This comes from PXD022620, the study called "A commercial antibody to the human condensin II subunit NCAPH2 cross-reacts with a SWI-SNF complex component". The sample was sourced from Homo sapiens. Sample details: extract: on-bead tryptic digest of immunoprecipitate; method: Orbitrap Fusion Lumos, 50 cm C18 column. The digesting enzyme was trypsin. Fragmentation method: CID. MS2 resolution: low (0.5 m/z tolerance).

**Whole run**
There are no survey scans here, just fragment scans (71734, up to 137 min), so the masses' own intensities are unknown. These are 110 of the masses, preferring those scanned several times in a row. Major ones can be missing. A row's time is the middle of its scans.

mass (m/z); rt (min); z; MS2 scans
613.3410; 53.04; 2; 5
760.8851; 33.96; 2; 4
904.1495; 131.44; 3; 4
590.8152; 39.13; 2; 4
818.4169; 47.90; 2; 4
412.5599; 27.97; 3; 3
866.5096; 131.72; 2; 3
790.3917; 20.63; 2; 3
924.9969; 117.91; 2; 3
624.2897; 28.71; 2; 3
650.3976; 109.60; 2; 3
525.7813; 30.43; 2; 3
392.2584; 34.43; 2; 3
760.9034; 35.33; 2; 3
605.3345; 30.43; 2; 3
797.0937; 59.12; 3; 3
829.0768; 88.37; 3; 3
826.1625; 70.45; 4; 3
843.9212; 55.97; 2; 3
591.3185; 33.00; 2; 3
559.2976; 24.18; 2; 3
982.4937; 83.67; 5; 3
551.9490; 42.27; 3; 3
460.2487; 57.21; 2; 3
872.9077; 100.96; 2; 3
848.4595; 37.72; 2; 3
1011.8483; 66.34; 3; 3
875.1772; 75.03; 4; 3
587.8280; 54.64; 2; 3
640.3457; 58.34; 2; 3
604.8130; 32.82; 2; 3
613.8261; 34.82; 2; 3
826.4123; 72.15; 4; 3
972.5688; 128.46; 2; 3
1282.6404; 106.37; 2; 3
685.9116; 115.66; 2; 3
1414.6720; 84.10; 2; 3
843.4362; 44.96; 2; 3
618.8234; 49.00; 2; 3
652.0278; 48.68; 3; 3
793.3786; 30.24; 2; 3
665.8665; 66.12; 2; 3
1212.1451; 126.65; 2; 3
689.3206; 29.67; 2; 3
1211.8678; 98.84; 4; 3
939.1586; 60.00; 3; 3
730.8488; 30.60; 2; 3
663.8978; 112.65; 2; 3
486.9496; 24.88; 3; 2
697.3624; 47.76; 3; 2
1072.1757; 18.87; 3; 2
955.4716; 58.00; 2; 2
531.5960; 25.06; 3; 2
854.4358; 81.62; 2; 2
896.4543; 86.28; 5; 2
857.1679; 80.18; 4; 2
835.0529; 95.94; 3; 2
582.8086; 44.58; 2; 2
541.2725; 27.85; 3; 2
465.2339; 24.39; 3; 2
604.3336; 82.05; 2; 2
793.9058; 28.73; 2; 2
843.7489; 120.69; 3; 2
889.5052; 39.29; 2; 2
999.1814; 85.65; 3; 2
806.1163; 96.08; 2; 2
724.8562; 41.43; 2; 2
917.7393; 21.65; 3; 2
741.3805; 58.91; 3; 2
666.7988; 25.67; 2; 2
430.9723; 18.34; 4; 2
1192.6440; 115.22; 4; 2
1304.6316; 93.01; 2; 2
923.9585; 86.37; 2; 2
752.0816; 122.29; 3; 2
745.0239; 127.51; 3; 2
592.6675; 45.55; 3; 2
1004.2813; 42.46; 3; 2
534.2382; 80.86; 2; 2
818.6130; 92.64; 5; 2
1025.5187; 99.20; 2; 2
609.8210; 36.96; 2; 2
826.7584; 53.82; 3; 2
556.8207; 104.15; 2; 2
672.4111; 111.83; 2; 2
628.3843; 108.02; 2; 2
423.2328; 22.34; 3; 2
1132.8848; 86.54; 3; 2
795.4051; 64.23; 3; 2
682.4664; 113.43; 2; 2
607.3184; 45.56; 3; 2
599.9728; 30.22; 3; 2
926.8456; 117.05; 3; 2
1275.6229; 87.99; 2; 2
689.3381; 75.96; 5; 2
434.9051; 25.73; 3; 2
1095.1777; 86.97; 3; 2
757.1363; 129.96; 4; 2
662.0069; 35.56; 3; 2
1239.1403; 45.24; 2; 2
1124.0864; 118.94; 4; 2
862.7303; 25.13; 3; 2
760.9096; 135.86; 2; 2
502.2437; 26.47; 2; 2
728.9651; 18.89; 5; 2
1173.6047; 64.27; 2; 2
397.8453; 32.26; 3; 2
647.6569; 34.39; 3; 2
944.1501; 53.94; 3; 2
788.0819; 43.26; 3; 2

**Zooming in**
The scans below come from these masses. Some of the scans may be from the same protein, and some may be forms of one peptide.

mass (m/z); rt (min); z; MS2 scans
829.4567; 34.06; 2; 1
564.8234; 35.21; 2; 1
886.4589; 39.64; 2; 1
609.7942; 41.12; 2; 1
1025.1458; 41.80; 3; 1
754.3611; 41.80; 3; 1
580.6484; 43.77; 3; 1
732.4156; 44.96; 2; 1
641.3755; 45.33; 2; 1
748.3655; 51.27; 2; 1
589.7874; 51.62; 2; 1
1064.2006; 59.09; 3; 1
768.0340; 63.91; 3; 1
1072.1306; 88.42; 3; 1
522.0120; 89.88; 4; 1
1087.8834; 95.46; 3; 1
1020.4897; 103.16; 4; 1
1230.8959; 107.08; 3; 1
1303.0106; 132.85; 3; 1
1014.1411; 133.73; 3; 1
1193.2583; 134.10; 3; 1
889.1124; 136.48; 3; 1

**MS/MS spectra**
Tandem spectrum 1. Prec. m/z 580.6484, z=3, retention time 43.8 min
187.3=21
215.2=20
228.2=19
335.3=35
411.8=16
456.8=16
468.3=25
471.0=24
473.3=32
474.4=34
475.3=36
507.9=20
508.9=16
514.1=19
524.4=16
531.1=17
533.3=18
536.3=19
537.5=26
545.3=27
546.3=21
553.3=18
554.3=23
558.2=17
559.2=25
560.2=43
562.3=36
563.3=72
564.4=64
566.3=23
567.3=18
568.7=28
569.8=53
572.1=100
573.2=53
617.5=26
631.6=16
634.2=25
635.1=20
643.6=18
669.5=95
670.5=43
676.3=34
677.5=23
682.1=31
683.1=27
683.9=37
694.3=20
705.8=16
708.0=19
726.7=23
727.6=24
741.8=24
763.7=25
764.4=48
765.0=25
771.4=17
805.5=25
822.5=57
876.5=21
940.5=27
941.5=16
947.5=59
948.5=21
Top candidate: AEEHNIVFMPVIGKR
P(correct): 99%
Runners-up: n/a
From: Tuftelin-interacting protein 11 (TFIP11, Q9UBB9)
Explained peaks: 473.3 = y4; 669.5 = y6; 335.3 = y6++; 947.5 = y8; 474.4 = y8++; 705.8 = y12++; 694.3 = b6; 940.5 = b8; 536.3 = b9++; 676.3 = b6-H2O; 553.3 = a5; 471.0 = b8++ or y12+++; 670.5 = y6 isotope; 941.5 = b8 isotope; 948.5 = y8 isotope

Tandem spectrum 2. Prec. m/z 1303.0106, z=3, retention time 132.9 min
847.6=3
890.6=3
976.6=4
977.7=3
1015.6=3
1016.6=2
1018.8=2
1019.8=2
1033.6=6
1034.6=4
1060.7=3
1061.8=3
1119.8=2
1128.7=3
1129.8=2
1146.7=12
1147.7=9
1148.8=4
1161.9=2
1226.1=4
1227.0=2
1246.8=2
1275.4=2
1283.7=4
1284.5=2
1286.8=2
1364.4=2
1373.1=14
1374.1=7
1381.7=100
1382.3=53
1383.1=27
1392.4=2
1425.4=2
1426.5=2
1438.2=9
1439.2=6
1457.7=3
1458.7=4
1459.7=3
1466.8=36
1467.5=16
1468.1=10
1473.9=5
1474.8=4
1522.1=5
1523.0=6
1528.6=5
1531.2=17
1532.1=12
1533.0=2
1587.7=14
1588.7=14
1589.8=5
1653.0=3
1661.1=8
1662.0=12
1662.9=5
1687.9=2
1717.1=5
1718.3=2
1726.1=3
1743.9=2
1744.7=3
Top candidate: MDVLQFLEGIPVDENAVHVLVDNNGQGLGQALVQFK
P(correct): 90%
Runners-up: n/a
From: RNA-binding protein 12 (RBM12, Q9NTZ6)
Explained peaks: 890.6 = y8; 1060.7 = y10; 1473.9 = y14; 1687.9 = y16; 1381.7 = y26++; 1438.2 = y27++; 1466.8 = y28++; 1531.2 = y29++; 1587.7 = y30++; 1661.1 = y31++; 847.6 = b7; 976.6 = b8; 1033.6 = b9; 1146.7 = b10; 1128.7 = b10-H2O; 977.7 = b8 isotope; 1034.6 = b9 isotope; 1147.7 = b10 isotope; 1474.8 = y14 isotope

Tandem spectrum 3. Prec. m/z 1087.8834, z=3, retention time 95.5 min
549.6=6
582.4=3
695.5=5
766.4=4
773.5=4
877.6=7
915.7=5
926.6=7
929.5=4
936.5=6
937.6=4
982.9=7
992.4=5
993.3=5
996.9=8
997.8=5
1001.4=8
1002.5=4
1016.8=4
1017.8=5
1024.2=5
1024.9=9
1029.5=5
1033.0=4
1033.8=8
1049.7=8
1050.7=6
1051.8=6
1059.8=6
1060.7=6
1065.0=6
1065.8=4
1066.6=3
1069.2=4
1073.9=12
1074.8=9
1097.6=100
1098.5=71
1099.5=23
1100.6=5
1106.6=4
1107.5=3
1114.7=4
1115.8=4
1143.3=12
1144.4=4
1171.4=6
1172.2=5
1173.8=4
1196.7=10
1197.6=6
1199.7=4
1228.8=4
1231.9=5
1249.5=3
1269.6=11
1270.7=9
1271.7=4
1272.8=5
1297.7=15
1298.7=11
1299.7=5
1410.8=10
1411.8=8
Top candidate: MKEIAEAYLGYPVTNAVITVPAYFNDSQR as its M+1 isotope
P(correct): 75%
Runners-up: MKEIAEAYLGYPVTN[Deamidated]AVITVPAYFNDSQR 15%
From: Heat shock 70 kDa protein 1A (HSPA1A, P0DMV8)
Explained peaks for the leading candidate: 766.4 = y6; 929.5 = y7; 1097.6 = y9; 1196.7 = y10; 1297.7 = y11; 1410.8 = y12; 773.5 = b7; 936.5 = b8; 1049.7 = b9; 1269.6 = b11; 1073.9 = b20-H2O++; 937.6 = b8 isotope; 1050.7 = b9 isotope; 1098.5 = y9 isotope; 1197.6 = y10 isotope; 1270.7 = b11 isotope; 1298.7 = y11 isotope; 1411.8 = y12 isotope

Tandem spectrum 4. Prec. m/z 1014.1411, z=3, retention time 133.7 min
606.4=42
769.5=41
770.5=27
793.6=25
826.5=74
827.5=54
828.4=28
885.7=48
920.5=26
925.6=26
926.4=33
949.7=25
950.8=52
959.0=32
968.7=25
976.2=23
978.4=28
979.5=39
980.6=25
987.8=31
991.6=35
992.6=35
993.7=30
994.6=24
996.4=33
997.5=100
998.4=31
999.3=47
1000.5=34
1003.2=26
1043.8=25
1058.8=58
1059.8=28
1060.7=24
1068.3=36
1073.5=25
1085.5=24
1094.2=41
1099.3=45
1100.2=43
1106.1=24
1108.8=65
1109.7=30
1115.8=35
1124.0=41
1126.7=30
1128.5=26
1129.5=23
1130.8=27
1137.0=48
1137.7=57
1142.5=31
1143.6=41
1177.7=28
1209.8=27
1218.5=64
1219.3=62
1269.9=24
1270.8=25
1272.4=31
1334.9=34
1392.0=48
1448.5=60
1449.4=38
Top candidate: DWNPKPLDTFLEELAENCVGYCGADIK
P(correct): 90%
Runners-up: n/a
From: ATPase family AAA domain-containing protein 2 (ATAD2, Q6PL18)
Explained peaks: 606.4 = y6; 769.5 = y7; 826.5 = y8; 925.6 = y9; 1142.5 = y11; 987.8 = y18++; 976.2 = y26+++; 885.7 = b15++; 1058.8 = b18++; 1218.5 = b21++; 1269.9 = b22++; 770.5 = y7 isotope

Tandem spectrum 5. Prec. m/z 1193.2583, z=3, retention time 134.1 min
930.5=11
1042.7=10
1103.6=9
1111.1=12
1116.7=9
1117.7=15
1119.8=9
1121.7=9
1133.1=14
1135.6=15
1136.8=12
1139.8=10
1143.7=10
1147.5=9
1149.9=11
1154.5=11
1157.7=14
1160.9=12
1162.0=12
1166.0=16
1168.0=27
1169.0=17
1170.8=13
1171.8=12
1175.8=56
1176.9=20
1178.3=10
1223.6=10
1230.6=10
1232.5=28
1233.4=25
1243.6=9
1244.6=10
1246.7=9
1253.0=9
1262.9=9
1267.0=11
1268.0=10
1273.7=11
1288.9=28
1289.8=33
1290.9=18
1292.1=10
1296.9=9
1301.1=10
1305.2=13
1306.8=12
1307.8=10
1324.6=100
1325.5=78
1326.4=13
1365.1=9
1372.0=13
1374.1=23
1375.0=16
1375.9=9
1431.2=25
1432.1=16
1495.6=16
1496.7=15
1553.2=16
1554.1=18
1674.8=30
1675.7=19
Top candidate: TQDQDENVALEACEFWLTLAEQ[+0.9840]PICKDVLVR
P(correct): 85%
Runners-up: n/a
From: Transportin-1 (TNPO1, Q92973)
Explained peaks: 1042.7 = y9; 1168.0 = y20++; 1324.6 = y23++; 1431.2 = y25++; 1674.8 = y29++; 930.5 = b8; 1243.6 = b11; 1139.8 = b20++; 1374.1 = y24++ or b24++

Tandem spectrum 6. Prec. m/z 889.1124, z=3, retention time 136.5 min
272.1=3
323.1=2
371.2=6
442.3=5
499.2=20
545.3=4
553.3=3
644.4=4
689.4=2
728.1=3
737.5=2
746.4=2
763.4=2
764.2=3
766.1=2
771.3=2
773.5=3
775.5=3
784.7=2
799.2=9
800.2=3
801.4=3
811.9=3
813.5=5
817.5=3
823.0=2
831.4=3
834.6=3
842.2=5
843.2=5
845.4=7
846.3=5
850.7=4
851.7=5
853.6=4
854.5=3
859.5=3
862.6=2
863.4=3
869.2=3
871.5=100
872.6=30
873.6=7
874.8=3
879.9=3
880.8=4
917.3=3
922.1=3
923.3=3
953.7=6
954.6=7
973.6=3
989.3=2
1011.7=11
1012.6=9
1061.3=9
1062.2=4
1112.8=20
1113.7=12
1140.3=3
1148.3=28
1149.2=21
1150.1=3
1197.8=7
Top candidate: [+42.0106]-SAAVACVDYFAADVLMAISSGAVVHR
P(correct): 90%
Runners-up: n/a
From: Krueppel-like factor 16 (KLF16, Q9BXK1)
Explained peaks: 499.2 = y10++; 728.1 = y14++; 763.4 = y15++; 799.2 = y16++; 1011.7 = y19++; 1061.3 = y20++; 1112.8 = y21++; 1148.3 = y22++; 1197.8 = y23++; 272.1 = b3; 371.2 = b4; 442.3 = b5; 545.3 = b6; 644.4 = b7

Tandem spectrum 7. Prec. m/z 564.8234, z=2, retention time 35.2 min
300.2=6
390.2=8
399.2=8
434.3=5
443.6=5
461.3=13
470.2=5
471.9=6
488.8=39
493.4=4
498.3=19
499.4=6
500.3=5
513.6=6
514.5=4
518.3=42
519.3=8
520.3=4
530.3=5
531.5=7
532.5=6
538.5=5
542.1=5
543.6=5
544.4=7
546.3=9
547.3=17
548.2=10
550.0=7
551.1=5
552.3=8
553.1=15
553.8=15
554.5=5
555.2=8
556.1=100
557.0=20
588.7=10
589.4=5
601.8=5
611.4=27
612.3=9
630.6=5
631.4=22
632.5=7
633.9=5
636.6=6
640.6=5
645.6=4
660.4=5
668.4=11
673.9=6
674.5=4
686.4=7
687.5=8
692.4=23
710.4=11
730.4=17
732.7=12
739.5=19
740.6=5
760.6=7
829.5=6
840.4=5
Top candidate: GEIVVIGATNR
P(correct): 99%
Runners-up: n/a
From: ATPase family AAA domain-containing protein 2 (ATAD2, Q6PL18) (or a close relative)
Explained peaks: 390.2 = y3; 461.3 = y4; 518.3 = y5; 631.4 = y6; 730.4 = y7; 829.5 = y8; 300.2 = b3; 399.2 = b4; 498.3 = b5; 611.4 = b6; 668.4 = b7; 739.5 = b8; 556.1 = prec-H2O++; 499.4 = b5 isotope; 519.3 = y5 isotope; 612.3 = b6 isotope; 632.5 = y6 isotope; 740.6 = b8 isotope

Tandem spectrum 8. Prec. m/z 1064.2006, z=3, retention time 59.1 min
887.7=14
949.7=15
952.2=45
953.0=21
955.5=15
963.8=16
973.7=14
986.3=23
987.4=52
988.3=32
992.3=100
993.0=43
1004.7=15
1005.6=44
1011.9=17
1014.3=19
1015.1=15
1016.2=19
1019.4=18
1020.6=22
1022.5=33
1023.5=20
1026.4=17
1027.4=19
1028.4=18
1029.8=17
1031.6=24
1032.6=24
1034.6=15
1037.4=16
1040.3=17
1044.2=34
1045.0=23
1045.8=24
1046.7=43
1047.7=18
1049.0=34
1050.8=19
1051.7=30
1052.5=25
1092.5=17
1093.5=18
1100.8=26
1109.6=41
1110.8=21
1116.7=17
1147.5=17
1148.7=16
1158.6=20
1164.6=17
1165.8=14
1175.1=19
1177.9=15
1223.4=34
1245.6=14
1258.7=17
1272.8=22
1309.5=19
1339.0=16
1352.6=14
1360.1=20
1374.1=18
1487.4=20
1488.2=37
Top candidate: SFTPHQQAHIPN[Deamidated]SIMTILEASGKQEPEAK
P(correct): 45%
Runners-up: n/a
From: Symplekin (SYMPK, Q92797), if the peptide is right
Explained peaks: 1022.5 = y19++; 1034.6 = b9; 1109.6 = b20++; 1245.6 = b23++; 1487.4 = b27++; 955.5 = y9-H2O; 1147.5 = b10 or y21++

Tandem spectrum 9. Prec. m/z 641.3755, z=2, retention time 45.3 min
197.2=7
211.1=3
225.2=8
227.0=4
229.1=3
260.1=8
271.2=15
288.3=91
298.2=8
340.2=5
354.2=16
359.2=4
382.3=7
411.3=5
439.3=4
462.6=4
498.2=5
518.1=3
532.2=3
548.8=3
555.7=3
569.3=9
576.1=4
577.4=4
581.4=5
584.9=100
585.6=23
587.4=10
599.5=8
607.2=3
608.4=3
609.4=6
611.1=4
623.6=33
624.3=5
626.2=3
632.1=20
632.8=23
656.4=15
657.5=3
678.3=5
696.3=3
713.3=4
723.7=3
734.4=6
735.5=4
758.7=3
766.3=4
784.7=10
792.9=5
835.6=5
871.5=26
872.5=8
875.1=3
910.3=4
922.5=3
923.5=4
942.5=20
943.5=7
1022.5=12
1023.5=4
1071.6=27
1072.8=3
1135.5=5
Top candidate: LPEASQSPLVLK
P(correct): 99%
Runners-up: n/a
From: Metastasis-associated protein MTA1 (MTA1, Q13330)
Explained peaks: 260.1 = y2; 359.2 = y3; 569.3 = y5; 656.4 = y6; 784.7 = y7; 871.5 = y8; 942.5 = y9; 1071.6 = y10; 584.9 = y11++; 211.1 = b2; 340.2 = b3; 411.3 = b4; 498.2 = b5; 626.2 = b6; 713.3 = b7; 923.5 = b9; 1022.5 = b10; 1135.5 = b11; 696.3 = b7-NH3; 632.1 = prec-H2O++; 657.5 = y6 isotope; 872.5 = y8 isotope; 943.5 = y9 isotope; 1023.5 = b10 isotope

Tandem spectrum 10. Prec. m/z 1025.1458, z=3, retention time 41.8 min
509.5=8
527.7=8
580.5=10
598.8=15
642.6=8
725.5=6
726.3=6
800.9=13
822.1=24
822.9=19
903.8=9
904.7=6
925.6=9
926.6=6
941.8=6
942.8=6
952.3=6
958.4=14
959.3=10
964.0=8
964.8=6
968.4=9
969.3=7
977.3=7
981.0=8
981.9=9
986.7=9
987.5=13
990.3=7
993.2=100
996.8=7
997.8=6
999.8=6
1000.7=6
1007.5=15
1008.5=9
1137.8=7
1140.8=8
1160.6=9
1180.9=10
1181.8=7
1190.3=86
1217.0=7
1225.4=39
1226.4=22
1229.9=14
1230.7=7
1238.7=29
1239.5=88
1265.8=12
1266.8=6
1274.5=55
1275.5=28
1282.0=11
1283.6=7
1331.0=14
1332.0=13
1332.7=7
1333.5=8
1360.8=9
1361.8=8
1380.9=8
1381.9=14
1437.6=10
Top candidate: SPQTLAPVGEDAMKTPS[Phospho]PAAEDAREPEAK
P(correct): 50%
Runners-up: SPQTLAPVGEDAMKT[Phospho]PSPAAEDAREPEAK 10%
From: Symplekin (SYMPK, Q92797), if the peptide is right
Explained peaks for the leading candidate: 1283.6 = y12; 642.6 = y12++; 1140.8 = y21++; 1190.3 = y22++; 1238.7 = y23++; 1274.5 = y24++; 1331.0 = y25++; 1137.8 = b22++; 725.5 = y14-H3PO4++; 981.0 = y18-H2O++; 1225.4 = y24-H3PO4++; 1282.0 = y25-H3PO4++

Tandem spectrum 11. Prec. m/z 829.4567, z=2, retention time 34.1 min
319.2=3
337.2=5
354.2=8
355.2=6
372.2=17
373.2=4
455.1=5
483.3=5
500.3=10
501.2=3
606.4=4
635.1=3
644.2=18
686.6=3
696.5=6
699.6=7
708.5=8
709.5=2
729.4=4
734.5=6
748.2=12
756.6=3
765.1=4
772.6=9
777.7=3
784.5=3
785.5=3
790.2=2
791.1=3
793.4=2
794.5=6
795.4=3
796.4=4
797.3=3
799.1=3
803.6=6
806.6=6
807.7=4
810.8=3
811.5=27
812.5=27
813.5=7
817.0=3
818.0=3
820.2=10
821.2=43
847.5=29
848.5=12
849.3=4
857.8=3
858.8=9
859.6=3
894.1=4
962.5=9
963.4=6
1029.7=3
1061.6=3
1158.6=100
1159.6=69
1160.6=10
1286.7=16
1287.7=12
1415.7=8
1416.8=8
Top candidate: NKEKPVDLQNFGLR
P(correct): 99%
Runners-up: n/a
From: SWI/SNF complex subunit SMARCC1 (SMARCC1, Q92922)
Explained peaks: 606.4 = y5; 734.5 = y6; 847.5 = y7; 962.5 = y8; 1061.6 = y9; 1158.6 = y10; 1286.7 = y11; 644.2 = y11++; 1415.7 = y12; 708.5 = y12++; 772.6 = y13++; 372.2 = b3; 500.3 = b4; 696.5 = b6; 811.5 = b7; 354.2 = b3-H2O; 483.3 = b4-NH3; 793.4 = b7-H2O; 794.5 = b7-NH3; 373.2 = b3 isotope; 501.2 = b4 isotope; 795.4 = b7-NH3 isotope; 848.5 = y7 isotope; 963.4 = y8 isotope; 1159.6 = y10 isotope; 1287.7 = y11 isotope; 1416.8 = y12 isotope

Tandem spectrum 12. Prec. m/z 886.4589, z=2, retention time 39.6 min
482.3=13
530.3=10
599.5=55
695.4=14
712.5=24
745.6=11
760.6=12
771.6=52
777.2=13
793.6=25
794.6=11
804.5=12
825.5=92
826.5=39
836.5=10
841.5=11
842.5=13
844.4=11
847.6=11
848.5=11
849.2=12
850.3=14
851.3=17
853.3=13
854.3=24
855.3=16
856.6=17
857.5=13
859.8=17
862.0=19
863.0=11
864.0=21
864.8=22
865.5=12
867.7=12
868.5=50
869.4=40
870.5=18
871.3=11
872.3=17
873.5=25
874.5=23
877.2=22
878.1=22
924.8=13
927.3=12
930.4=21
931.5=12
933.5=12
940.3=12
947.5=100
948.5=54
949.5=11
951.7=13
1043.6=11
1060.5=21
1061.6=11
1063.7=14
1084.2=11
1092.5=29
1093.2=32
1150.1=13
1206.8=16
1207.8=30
Top candidate: RFETANLDIPPANASR
P(correct): 60%
Runners-up: n/a
From: RNA-binding protein 12 (RBM12, Q9NTZ6), if the peptide is right
Explained peaks: 712.5 = y7; 825.5 = y8; 947.5 = b8; 1060.5 = b9; 695.4 = y7-NH3; 930.4 = b8-NH3; 1043.6 = b9-NH3; 804.5 = a7; 826.5 = y8 isotope; 931.5 = b8-NH3 isotope; 948.5 = b8 isotope; 1061.6 = b9 isotope

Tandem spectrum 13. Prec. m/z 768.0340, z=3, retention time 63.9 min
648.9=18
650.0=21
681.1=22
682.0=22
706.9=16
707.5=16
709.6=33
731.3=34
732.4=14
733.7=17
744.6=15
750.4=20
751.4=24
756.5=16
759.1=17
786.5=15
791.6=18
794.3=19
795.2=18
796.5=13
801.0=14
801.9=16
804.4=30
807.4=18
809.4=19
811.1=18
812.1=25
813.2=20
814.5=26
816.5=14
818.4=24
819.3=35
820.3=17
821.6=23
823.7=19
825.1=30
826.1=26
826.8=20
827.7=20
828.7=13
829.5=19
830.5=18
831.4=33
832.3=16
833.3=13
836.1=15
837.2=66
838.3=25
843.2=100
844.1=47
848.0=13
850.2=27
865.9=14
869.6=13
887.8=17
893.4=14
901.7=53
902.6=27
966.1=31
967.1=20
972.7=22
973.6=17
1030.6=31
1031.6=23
Top candidate: EIEEEMENPEMVDLPEKLK
P(correct): 90%
Runners-up: n/a
From: Metastasis-associated protein MTA1 (MTA1, Q13330)
Explained peaks: 650.0 = y11++; 706.9 = y12++; 837.2 = y14++; 901.7 = y15++; 966.1 = y16++; 1030.6 = y17++; 731.3 = b12++

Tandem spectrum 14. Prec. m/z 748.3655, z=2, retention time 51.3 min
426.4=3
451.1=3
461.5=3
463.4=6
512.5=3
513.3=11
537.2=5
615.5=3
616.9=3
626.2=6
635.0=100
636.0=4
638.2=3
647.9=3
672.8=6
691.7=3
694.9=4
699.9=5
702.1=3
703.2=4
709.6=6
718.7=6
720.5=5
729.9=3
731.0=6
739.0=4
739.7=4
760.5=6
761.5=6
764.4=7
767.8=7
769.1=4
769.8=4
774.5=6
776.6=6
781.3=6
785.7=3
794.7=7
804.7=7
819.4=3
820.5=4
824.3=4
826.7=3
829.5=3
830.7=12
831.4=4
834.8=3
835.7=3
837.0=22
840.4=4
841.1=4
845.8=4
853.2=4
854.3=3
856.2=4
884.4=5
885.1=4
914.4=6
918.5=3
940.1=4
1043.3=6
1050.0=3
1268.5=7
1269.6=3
Top candidate: LNPQEYLTSTACR
P(correct): 90%
Runners-up: n/a
From: SWI/SNF complex subunit SMARCC1 (SMARCC1, Q92922) (or a close relative)
Explained peaks: 537.2 = y5; 638.2 = y6; 914.4 = y8; 1268.5 = y11; 635.0 = y11++; 513.3 = y9-H2O++; 840.4 = b7-H2O; 1269.6 = y11 isotope

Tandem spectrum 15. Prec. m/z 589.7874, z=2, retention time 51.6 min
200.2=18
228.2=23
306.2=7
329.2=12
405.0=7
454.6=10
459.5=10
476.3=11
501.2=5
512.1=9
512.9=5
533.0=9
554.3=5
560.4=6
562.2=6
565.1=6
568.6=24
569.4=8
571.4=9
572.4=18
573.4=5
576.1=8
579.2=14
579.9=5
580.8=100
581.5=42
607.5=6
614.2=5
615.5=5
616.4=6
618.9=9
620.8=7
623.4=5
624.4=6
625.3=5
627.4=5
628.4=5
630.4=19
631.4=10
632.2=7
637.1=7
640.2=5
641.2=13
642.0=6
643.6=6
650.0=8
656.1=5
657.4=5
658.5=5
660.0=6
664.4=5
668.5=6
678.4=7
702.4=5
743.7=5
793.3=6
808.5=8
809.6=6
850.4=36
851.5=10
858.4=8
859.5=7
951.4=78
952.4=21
Top candidate: NLTGDVCAVMR
P(correct): 90%
Runners-up: n/a
From: SWI/SNF complex subunit SMARCC1 (SMARCC1, Q92922)
Explained peaks: 306.2 = y2; 476.3 = y4; 579.2 = y5; 678.4 = y6; 793.3 = y7; 850.4 = y8; 951.4 = y9; 533.0 = y10++; 228.2 = b2; 329.2 = b3; 501.2 = b5; 200.2 = a2; 572.4 = a6; 580.8 = prec-H2O++; 851.5 = y8 isotope; 952.4 = y9 isotope

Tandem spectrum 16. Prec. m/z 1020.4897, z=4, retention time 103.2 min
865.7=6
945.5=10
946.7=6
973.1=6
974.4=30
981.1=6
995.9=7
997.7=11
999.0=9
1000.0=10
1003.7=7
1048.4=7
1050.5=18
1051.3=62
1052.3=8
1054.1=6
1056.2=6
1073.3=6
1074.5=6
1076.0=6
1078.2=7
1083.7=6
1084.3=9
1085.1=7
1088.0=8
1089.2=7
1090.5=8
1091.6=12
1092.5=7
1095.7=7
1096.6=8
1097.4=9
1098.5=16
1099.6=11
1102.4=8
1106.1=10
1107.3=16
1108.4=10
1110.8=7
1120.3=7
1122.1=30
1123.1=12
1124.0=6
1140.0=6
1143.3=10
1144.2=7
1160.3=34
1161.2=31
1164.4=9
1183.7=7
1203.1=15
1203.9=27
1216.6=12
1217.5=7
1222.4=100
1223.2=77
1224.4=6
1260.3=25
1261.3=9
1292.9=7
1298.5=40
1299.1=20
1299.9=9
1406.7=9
Top candidate: unknown

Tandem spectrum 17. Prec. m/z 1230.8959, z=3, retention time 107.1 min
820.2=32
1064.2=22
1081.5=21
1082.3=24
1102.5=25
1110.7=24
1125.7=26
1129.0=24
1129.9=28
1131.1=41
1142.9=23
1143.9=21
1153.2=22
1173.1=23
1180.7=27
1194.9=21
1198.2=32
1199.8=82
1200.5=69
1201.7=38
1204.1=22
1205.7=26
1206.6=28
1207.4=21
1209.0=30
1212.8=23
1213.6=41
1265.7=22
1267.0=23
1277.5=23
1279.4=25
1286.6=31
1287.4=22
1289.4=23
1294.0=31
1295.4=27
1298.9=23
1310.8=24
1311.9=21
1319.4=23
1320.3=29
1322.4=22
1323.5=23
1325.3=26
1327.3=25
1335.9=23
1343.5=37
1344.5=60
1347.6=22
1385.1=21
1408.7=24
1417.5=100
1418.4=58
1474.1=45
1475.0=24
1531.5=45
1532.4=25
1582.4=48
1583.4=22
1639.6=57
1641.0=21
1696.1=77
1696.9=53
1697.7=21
Top candidate: WILDTDIFN[Deamidated]EWMNEEDYEVDENRKPVSFR
P(correct): 35%
Runners-up: n/a
From: SWI/SNF complex subunit SMARCC1 (SMARCC1, Q92922), if the peptide is right
Explained peaks: 820.2 = y13++; 1129.0 = y18++; 1286.6 = y20++; 1417.5 = y22++; 1474.1 = y23++; 1531.5 = y24++; 1582.4 = y25++; 1639.6 = y26++; 1696.1 = y27++; 1102.5 = b9-NH3; 1173.1 = b18++ or b28+++; 1344.5 = b21++ or y21++

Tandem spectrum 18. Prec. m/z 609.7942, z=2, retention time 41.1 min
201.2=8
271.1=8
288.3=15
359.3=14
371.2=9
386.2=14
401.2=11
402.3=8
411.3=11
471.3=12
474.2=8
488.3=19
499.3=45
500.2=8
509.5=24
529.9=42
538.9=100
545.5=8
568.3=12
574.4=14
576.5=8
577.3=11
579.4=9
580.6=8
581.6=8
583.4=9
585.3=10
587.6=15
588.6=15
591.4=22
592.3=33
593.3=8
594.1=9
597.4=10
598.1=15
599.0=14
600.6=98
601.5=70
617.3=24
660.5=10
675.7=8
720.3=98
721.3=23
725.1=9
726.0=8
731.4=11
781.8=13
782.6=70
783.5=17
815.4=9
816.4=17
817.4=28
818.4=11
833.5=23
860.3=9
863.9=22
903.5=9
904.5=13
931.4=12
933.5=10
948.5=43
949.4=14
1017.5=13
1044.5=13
Top candidate: AAQDLCEEALR
P(correct): 90%
Runners-up: n/a
From: Pre-mRNA-processing factor 6 (PRPF6, O94906)
Explained peaks: 288.3 = y2; 359.3 = y3; 488.3 = y4; 617.3 = y5; 720.3 = y6; 833.5 = y7; 948.5 = y8; 538.9 = y9++; 574.4 = y10++; 271.1 = b3; 386.2 = b4; 499.3 = b5; 731.4 = b7; 860.3 = b8; 931.4 = b9; 1044.5 = b10; 815.4 = y7-H2O; 816.4 = y7-NH3; 529.9 = y9-H2O++; 585.3 = b6-NH3; 471.3 = y4-NH3 or a5; 600.6 = prec-H2O++; 500.2 = b5 isotope; 721.3 = y6 isotope; 949.4 = y8 isotope

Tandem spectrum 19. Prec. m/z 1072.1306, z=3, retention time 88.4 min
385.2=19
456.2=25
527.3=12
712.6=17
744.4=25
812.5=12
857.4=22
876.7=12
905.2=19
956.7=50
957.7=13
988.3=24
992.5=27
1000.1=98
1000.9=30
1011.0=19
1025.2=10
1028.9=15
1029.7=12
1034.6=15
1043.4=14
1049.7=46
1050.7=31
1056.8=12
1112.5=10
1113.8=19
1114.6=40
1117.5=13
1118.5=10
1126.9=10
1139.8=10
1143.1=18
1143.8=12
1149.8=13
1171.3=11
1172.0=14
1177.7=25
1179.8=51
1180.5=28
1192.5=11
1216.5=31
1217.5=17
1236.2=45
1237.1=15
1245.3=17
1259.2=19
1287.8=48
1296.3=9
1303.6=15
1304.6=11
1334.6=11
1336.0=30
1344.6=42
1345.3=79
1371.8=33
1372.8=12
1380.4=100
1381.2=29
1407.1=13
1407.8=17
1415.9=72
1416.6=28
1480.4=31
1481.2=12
Top candidate: [+42.0106]-AAAEAANCIMEVSCGQAESSEKPNAEDMTSK
P(correct): 90%
Runners-up: n/a
From: a variant or close relative of Protein arginine N-methyltransferase 1 (PRMT1, Q99873)
Explained peaks: 992.5 = y9; 712.6 = y13++; 812.5 = y15++; 876.7 = y16++; 905.2 = y17++; 956.7 = y18++; 1000.1 = y19++; 1049.7 = y20++; 1179.8 = y22++; 1236.2 = y23++; 1287.8 = y24++; 1344.6 = y25++; 1380.4 = y26++; 1415.9 = y27++; 1480.4 = y28++; 1011.0 = y29+++; 1034.6 = y30+++; 385.2 = b4; 456.2 = b5; 527.3 = b6; 744.4 = b8; 857.4 = b9; 988.3 = b10; 1117.5 = b11; 1216.5 = b12; 1303.6 = b13; 1118.5 = b11 isotope; 1304.6 = b13 isotope

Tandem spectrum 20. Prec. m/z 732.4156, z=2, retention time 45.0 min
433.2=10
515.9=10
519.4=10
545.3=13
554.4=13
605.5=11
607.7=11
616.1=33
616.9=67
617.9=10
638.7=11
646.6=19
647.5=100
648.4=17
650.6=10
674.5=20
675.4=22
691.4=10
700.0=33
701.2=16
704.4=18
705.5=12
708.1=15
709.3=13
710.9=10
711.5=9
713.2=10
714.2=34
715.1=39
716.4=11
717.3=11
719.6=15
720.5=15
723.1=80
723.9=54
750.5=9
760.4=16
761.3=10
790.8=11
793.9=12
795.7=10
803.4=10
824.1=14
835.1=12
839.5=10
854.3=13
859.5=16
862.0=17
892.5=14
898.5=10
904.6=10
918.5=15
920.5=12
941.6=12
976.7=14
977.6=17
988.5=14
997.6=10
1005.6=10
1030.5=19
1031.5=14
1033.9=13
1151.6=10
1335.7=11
Top candidate: KAIYEVLQVASSR
P(correct): 99%
Runners-up: n/a
From: DNA (cytosine-5)-methyltransferase 3A (DNMT3A, Q9Y6K1)
Explained peaks: 519.4 = y5; 647.5 = y6; 760.4 = y7; 859.5 = y8; 988.5 = y9; 1151.6 = y10; 1335.7 = y12; 605.5 = b5; 704.4 = b6; 723.1 = prec-H2O++; 648.4 = y6 isotope; 761.3 = y7 isotope

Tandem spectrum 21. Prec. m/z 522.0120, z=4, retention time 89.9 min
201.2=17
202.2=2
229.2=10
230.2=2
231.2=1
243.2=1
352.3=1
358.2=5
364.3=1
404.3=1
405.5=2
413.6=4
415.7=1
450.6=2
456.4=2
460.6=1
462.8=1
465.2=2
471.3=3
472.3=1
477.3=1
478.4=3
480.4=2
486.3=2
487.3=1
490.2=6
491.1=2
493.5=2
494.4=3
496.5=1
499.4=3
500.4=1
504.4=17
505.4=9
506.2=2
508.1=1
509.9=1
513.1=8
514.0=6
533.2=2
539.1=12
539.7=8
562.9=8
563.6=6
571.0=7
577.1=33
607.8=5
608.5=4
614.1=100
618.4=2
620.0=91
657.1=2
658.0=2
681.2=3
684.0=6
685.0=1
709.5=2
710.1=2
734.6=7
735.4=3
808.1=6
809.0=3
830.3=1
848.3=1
Top candidate: NNEVWLIQKNEPTKENE
P(correct): 30%
Runners-up: n/a
From: Heme-binding protein 2 (HEBP2, Q9Y5Z4), if the peptide is right
Explained peaks: 577.1 = y14+++; 229.2 = b2; 358.2 = b3; 499.4 = b8++; 563.6 = b9++; 201.2 = a2; 620.0 = y15+++ or y5

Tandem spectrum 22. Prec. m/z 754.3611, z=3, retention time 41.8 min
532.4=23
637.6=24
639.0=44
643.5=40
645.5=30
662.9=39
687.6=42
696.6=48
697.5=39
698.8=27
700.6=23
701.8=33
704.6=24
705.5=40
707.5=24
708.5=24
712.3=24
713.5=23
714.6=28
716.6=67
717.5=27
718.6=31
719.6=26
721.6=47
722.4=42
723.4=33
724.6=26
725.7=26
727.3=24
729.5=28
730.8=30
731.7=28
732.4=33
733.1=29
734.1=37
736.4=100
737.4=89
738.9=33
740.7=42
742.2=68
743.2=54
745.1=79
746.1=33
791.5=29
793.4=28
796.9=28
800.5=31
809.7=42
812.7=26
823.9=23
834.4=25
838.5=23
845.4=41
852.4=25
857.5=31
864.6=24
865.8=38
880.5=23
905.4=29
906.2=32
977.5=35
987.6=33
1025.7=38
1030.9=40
Top candidate: NSSYGKVEGFWSKDQSQWK
P(correct): 90%
Runners-up: n/a
From: Activity-dependent neuroprotector homeobox protein (ADNP, Q9H2P0)
Explained peaks: 791.5 = y6; 698.8 = y11++; 812.7 = y13++; 1030.9 = y17++; 793.4 = b14++; 857.5 = b15++; 905.4 = y15++ or b9-NH3

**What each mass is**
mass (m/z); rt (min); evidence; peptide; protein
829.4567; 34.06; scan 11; NKEKPVDLQNFGLR; SMARCC1
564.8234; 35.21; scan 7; GEIVVIGATNR; ATAD2 (or a close relative)
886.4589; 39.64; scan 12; RFETANLDIPPANASR (uncertain); RBM12, if the peptide is right
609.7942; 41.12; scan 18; AAQDLCEEALR; PRPF6
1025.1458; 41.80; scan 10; SPQTLAPVGEDAMKTPS[Phospho]PAAEDAREPEAK (uncertain); SYMPK, if the peptide is right
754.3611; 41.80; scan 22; NSSYGKVEGFWSKDQSQWK; ADNP
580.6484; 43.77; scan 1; AEEHNIVFMPVIGKR; TFIP11
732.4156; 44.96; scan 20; KAIYEVLQVASSR; DNMT3A
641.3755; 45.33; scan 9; LPEASQSPLVLK; MTA1
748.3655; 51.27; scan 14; LNPQEYLTSTACR; SMARCC1 (or a close relative)
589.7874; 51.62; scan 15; NLTGDVCAVMR; SMARCC1
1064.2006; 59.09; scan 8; SFTPHQQAHIPN[Deamidated]SIMTILEASGKQEPEAK (only a guess); SYMPK, if the peptide is right
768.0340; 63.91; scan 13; EIEEEMENPEMVDLPEKLK; MTA1
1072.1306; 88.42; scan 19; [+42.0106]-AAAEAANCIMEVSCGQAESSEKPNAEDMTSK; a variant or close relative of PRMT1
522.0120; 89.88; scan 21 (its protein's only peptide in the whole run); NNEVWLIQKNEPTKENE (only a guess); HEBP2, if the peptide is right (rests on one peptide)
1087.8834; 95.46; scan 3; MKEIAEAYLGYPVTNAVITVPAYFNDSQR as its M+1 isotope (uncertain); HSPA1A
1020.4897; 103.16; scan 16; unknown; -
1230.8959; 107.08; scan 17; WILDTDIFN[Deamidated]EWMNEEDYEVDENRKPVSFR (only a guess); SMARCC1, if the peptide is right
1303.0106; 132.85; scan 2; MDVLQFLEGIPVDENAVHVLVDNNGQGLGQALVQFK; RBM12
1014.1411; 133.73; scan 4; DWNPKPLDTFLEELAENCVGYCGADIK; ATAD2
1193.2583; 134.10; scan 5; TQDQDENVALEACEFWLTLAEQ[+0.9840]PICKDVLVR; TNPO1
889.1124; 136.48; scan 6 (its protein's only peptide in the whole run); [+42.0106]-SAAVACVDYFAADVLMAISSGAVVHR; KLF16 (rests on one peptide)

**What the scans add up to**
- Scans 4 and 7: 2 peptides of ATPase family AAA domain-containing protein 2 (ATAD2, Q6PL18). These scans cover residues 566-576 and 614-640 of its 1390 residues. 1 of the peptides could also come from a close relative.
- Scans 9 and 13: 2 peptides of Metastasis-associated protein MTA1 (MTA1, Q13330). These scans cover residues 82-100 and 516-527 of its 715 residues.
- Scans 11, 14 and 15: 3 peptides of SWI/SNF complex subunit SMARCC1 (SMARCC1, Q92922). These scans cover residues 500-512, 514-524 and 589-602 of its 1105 residues. 1 of the peptides could also come from a close relative. Scan 17 may belong here too.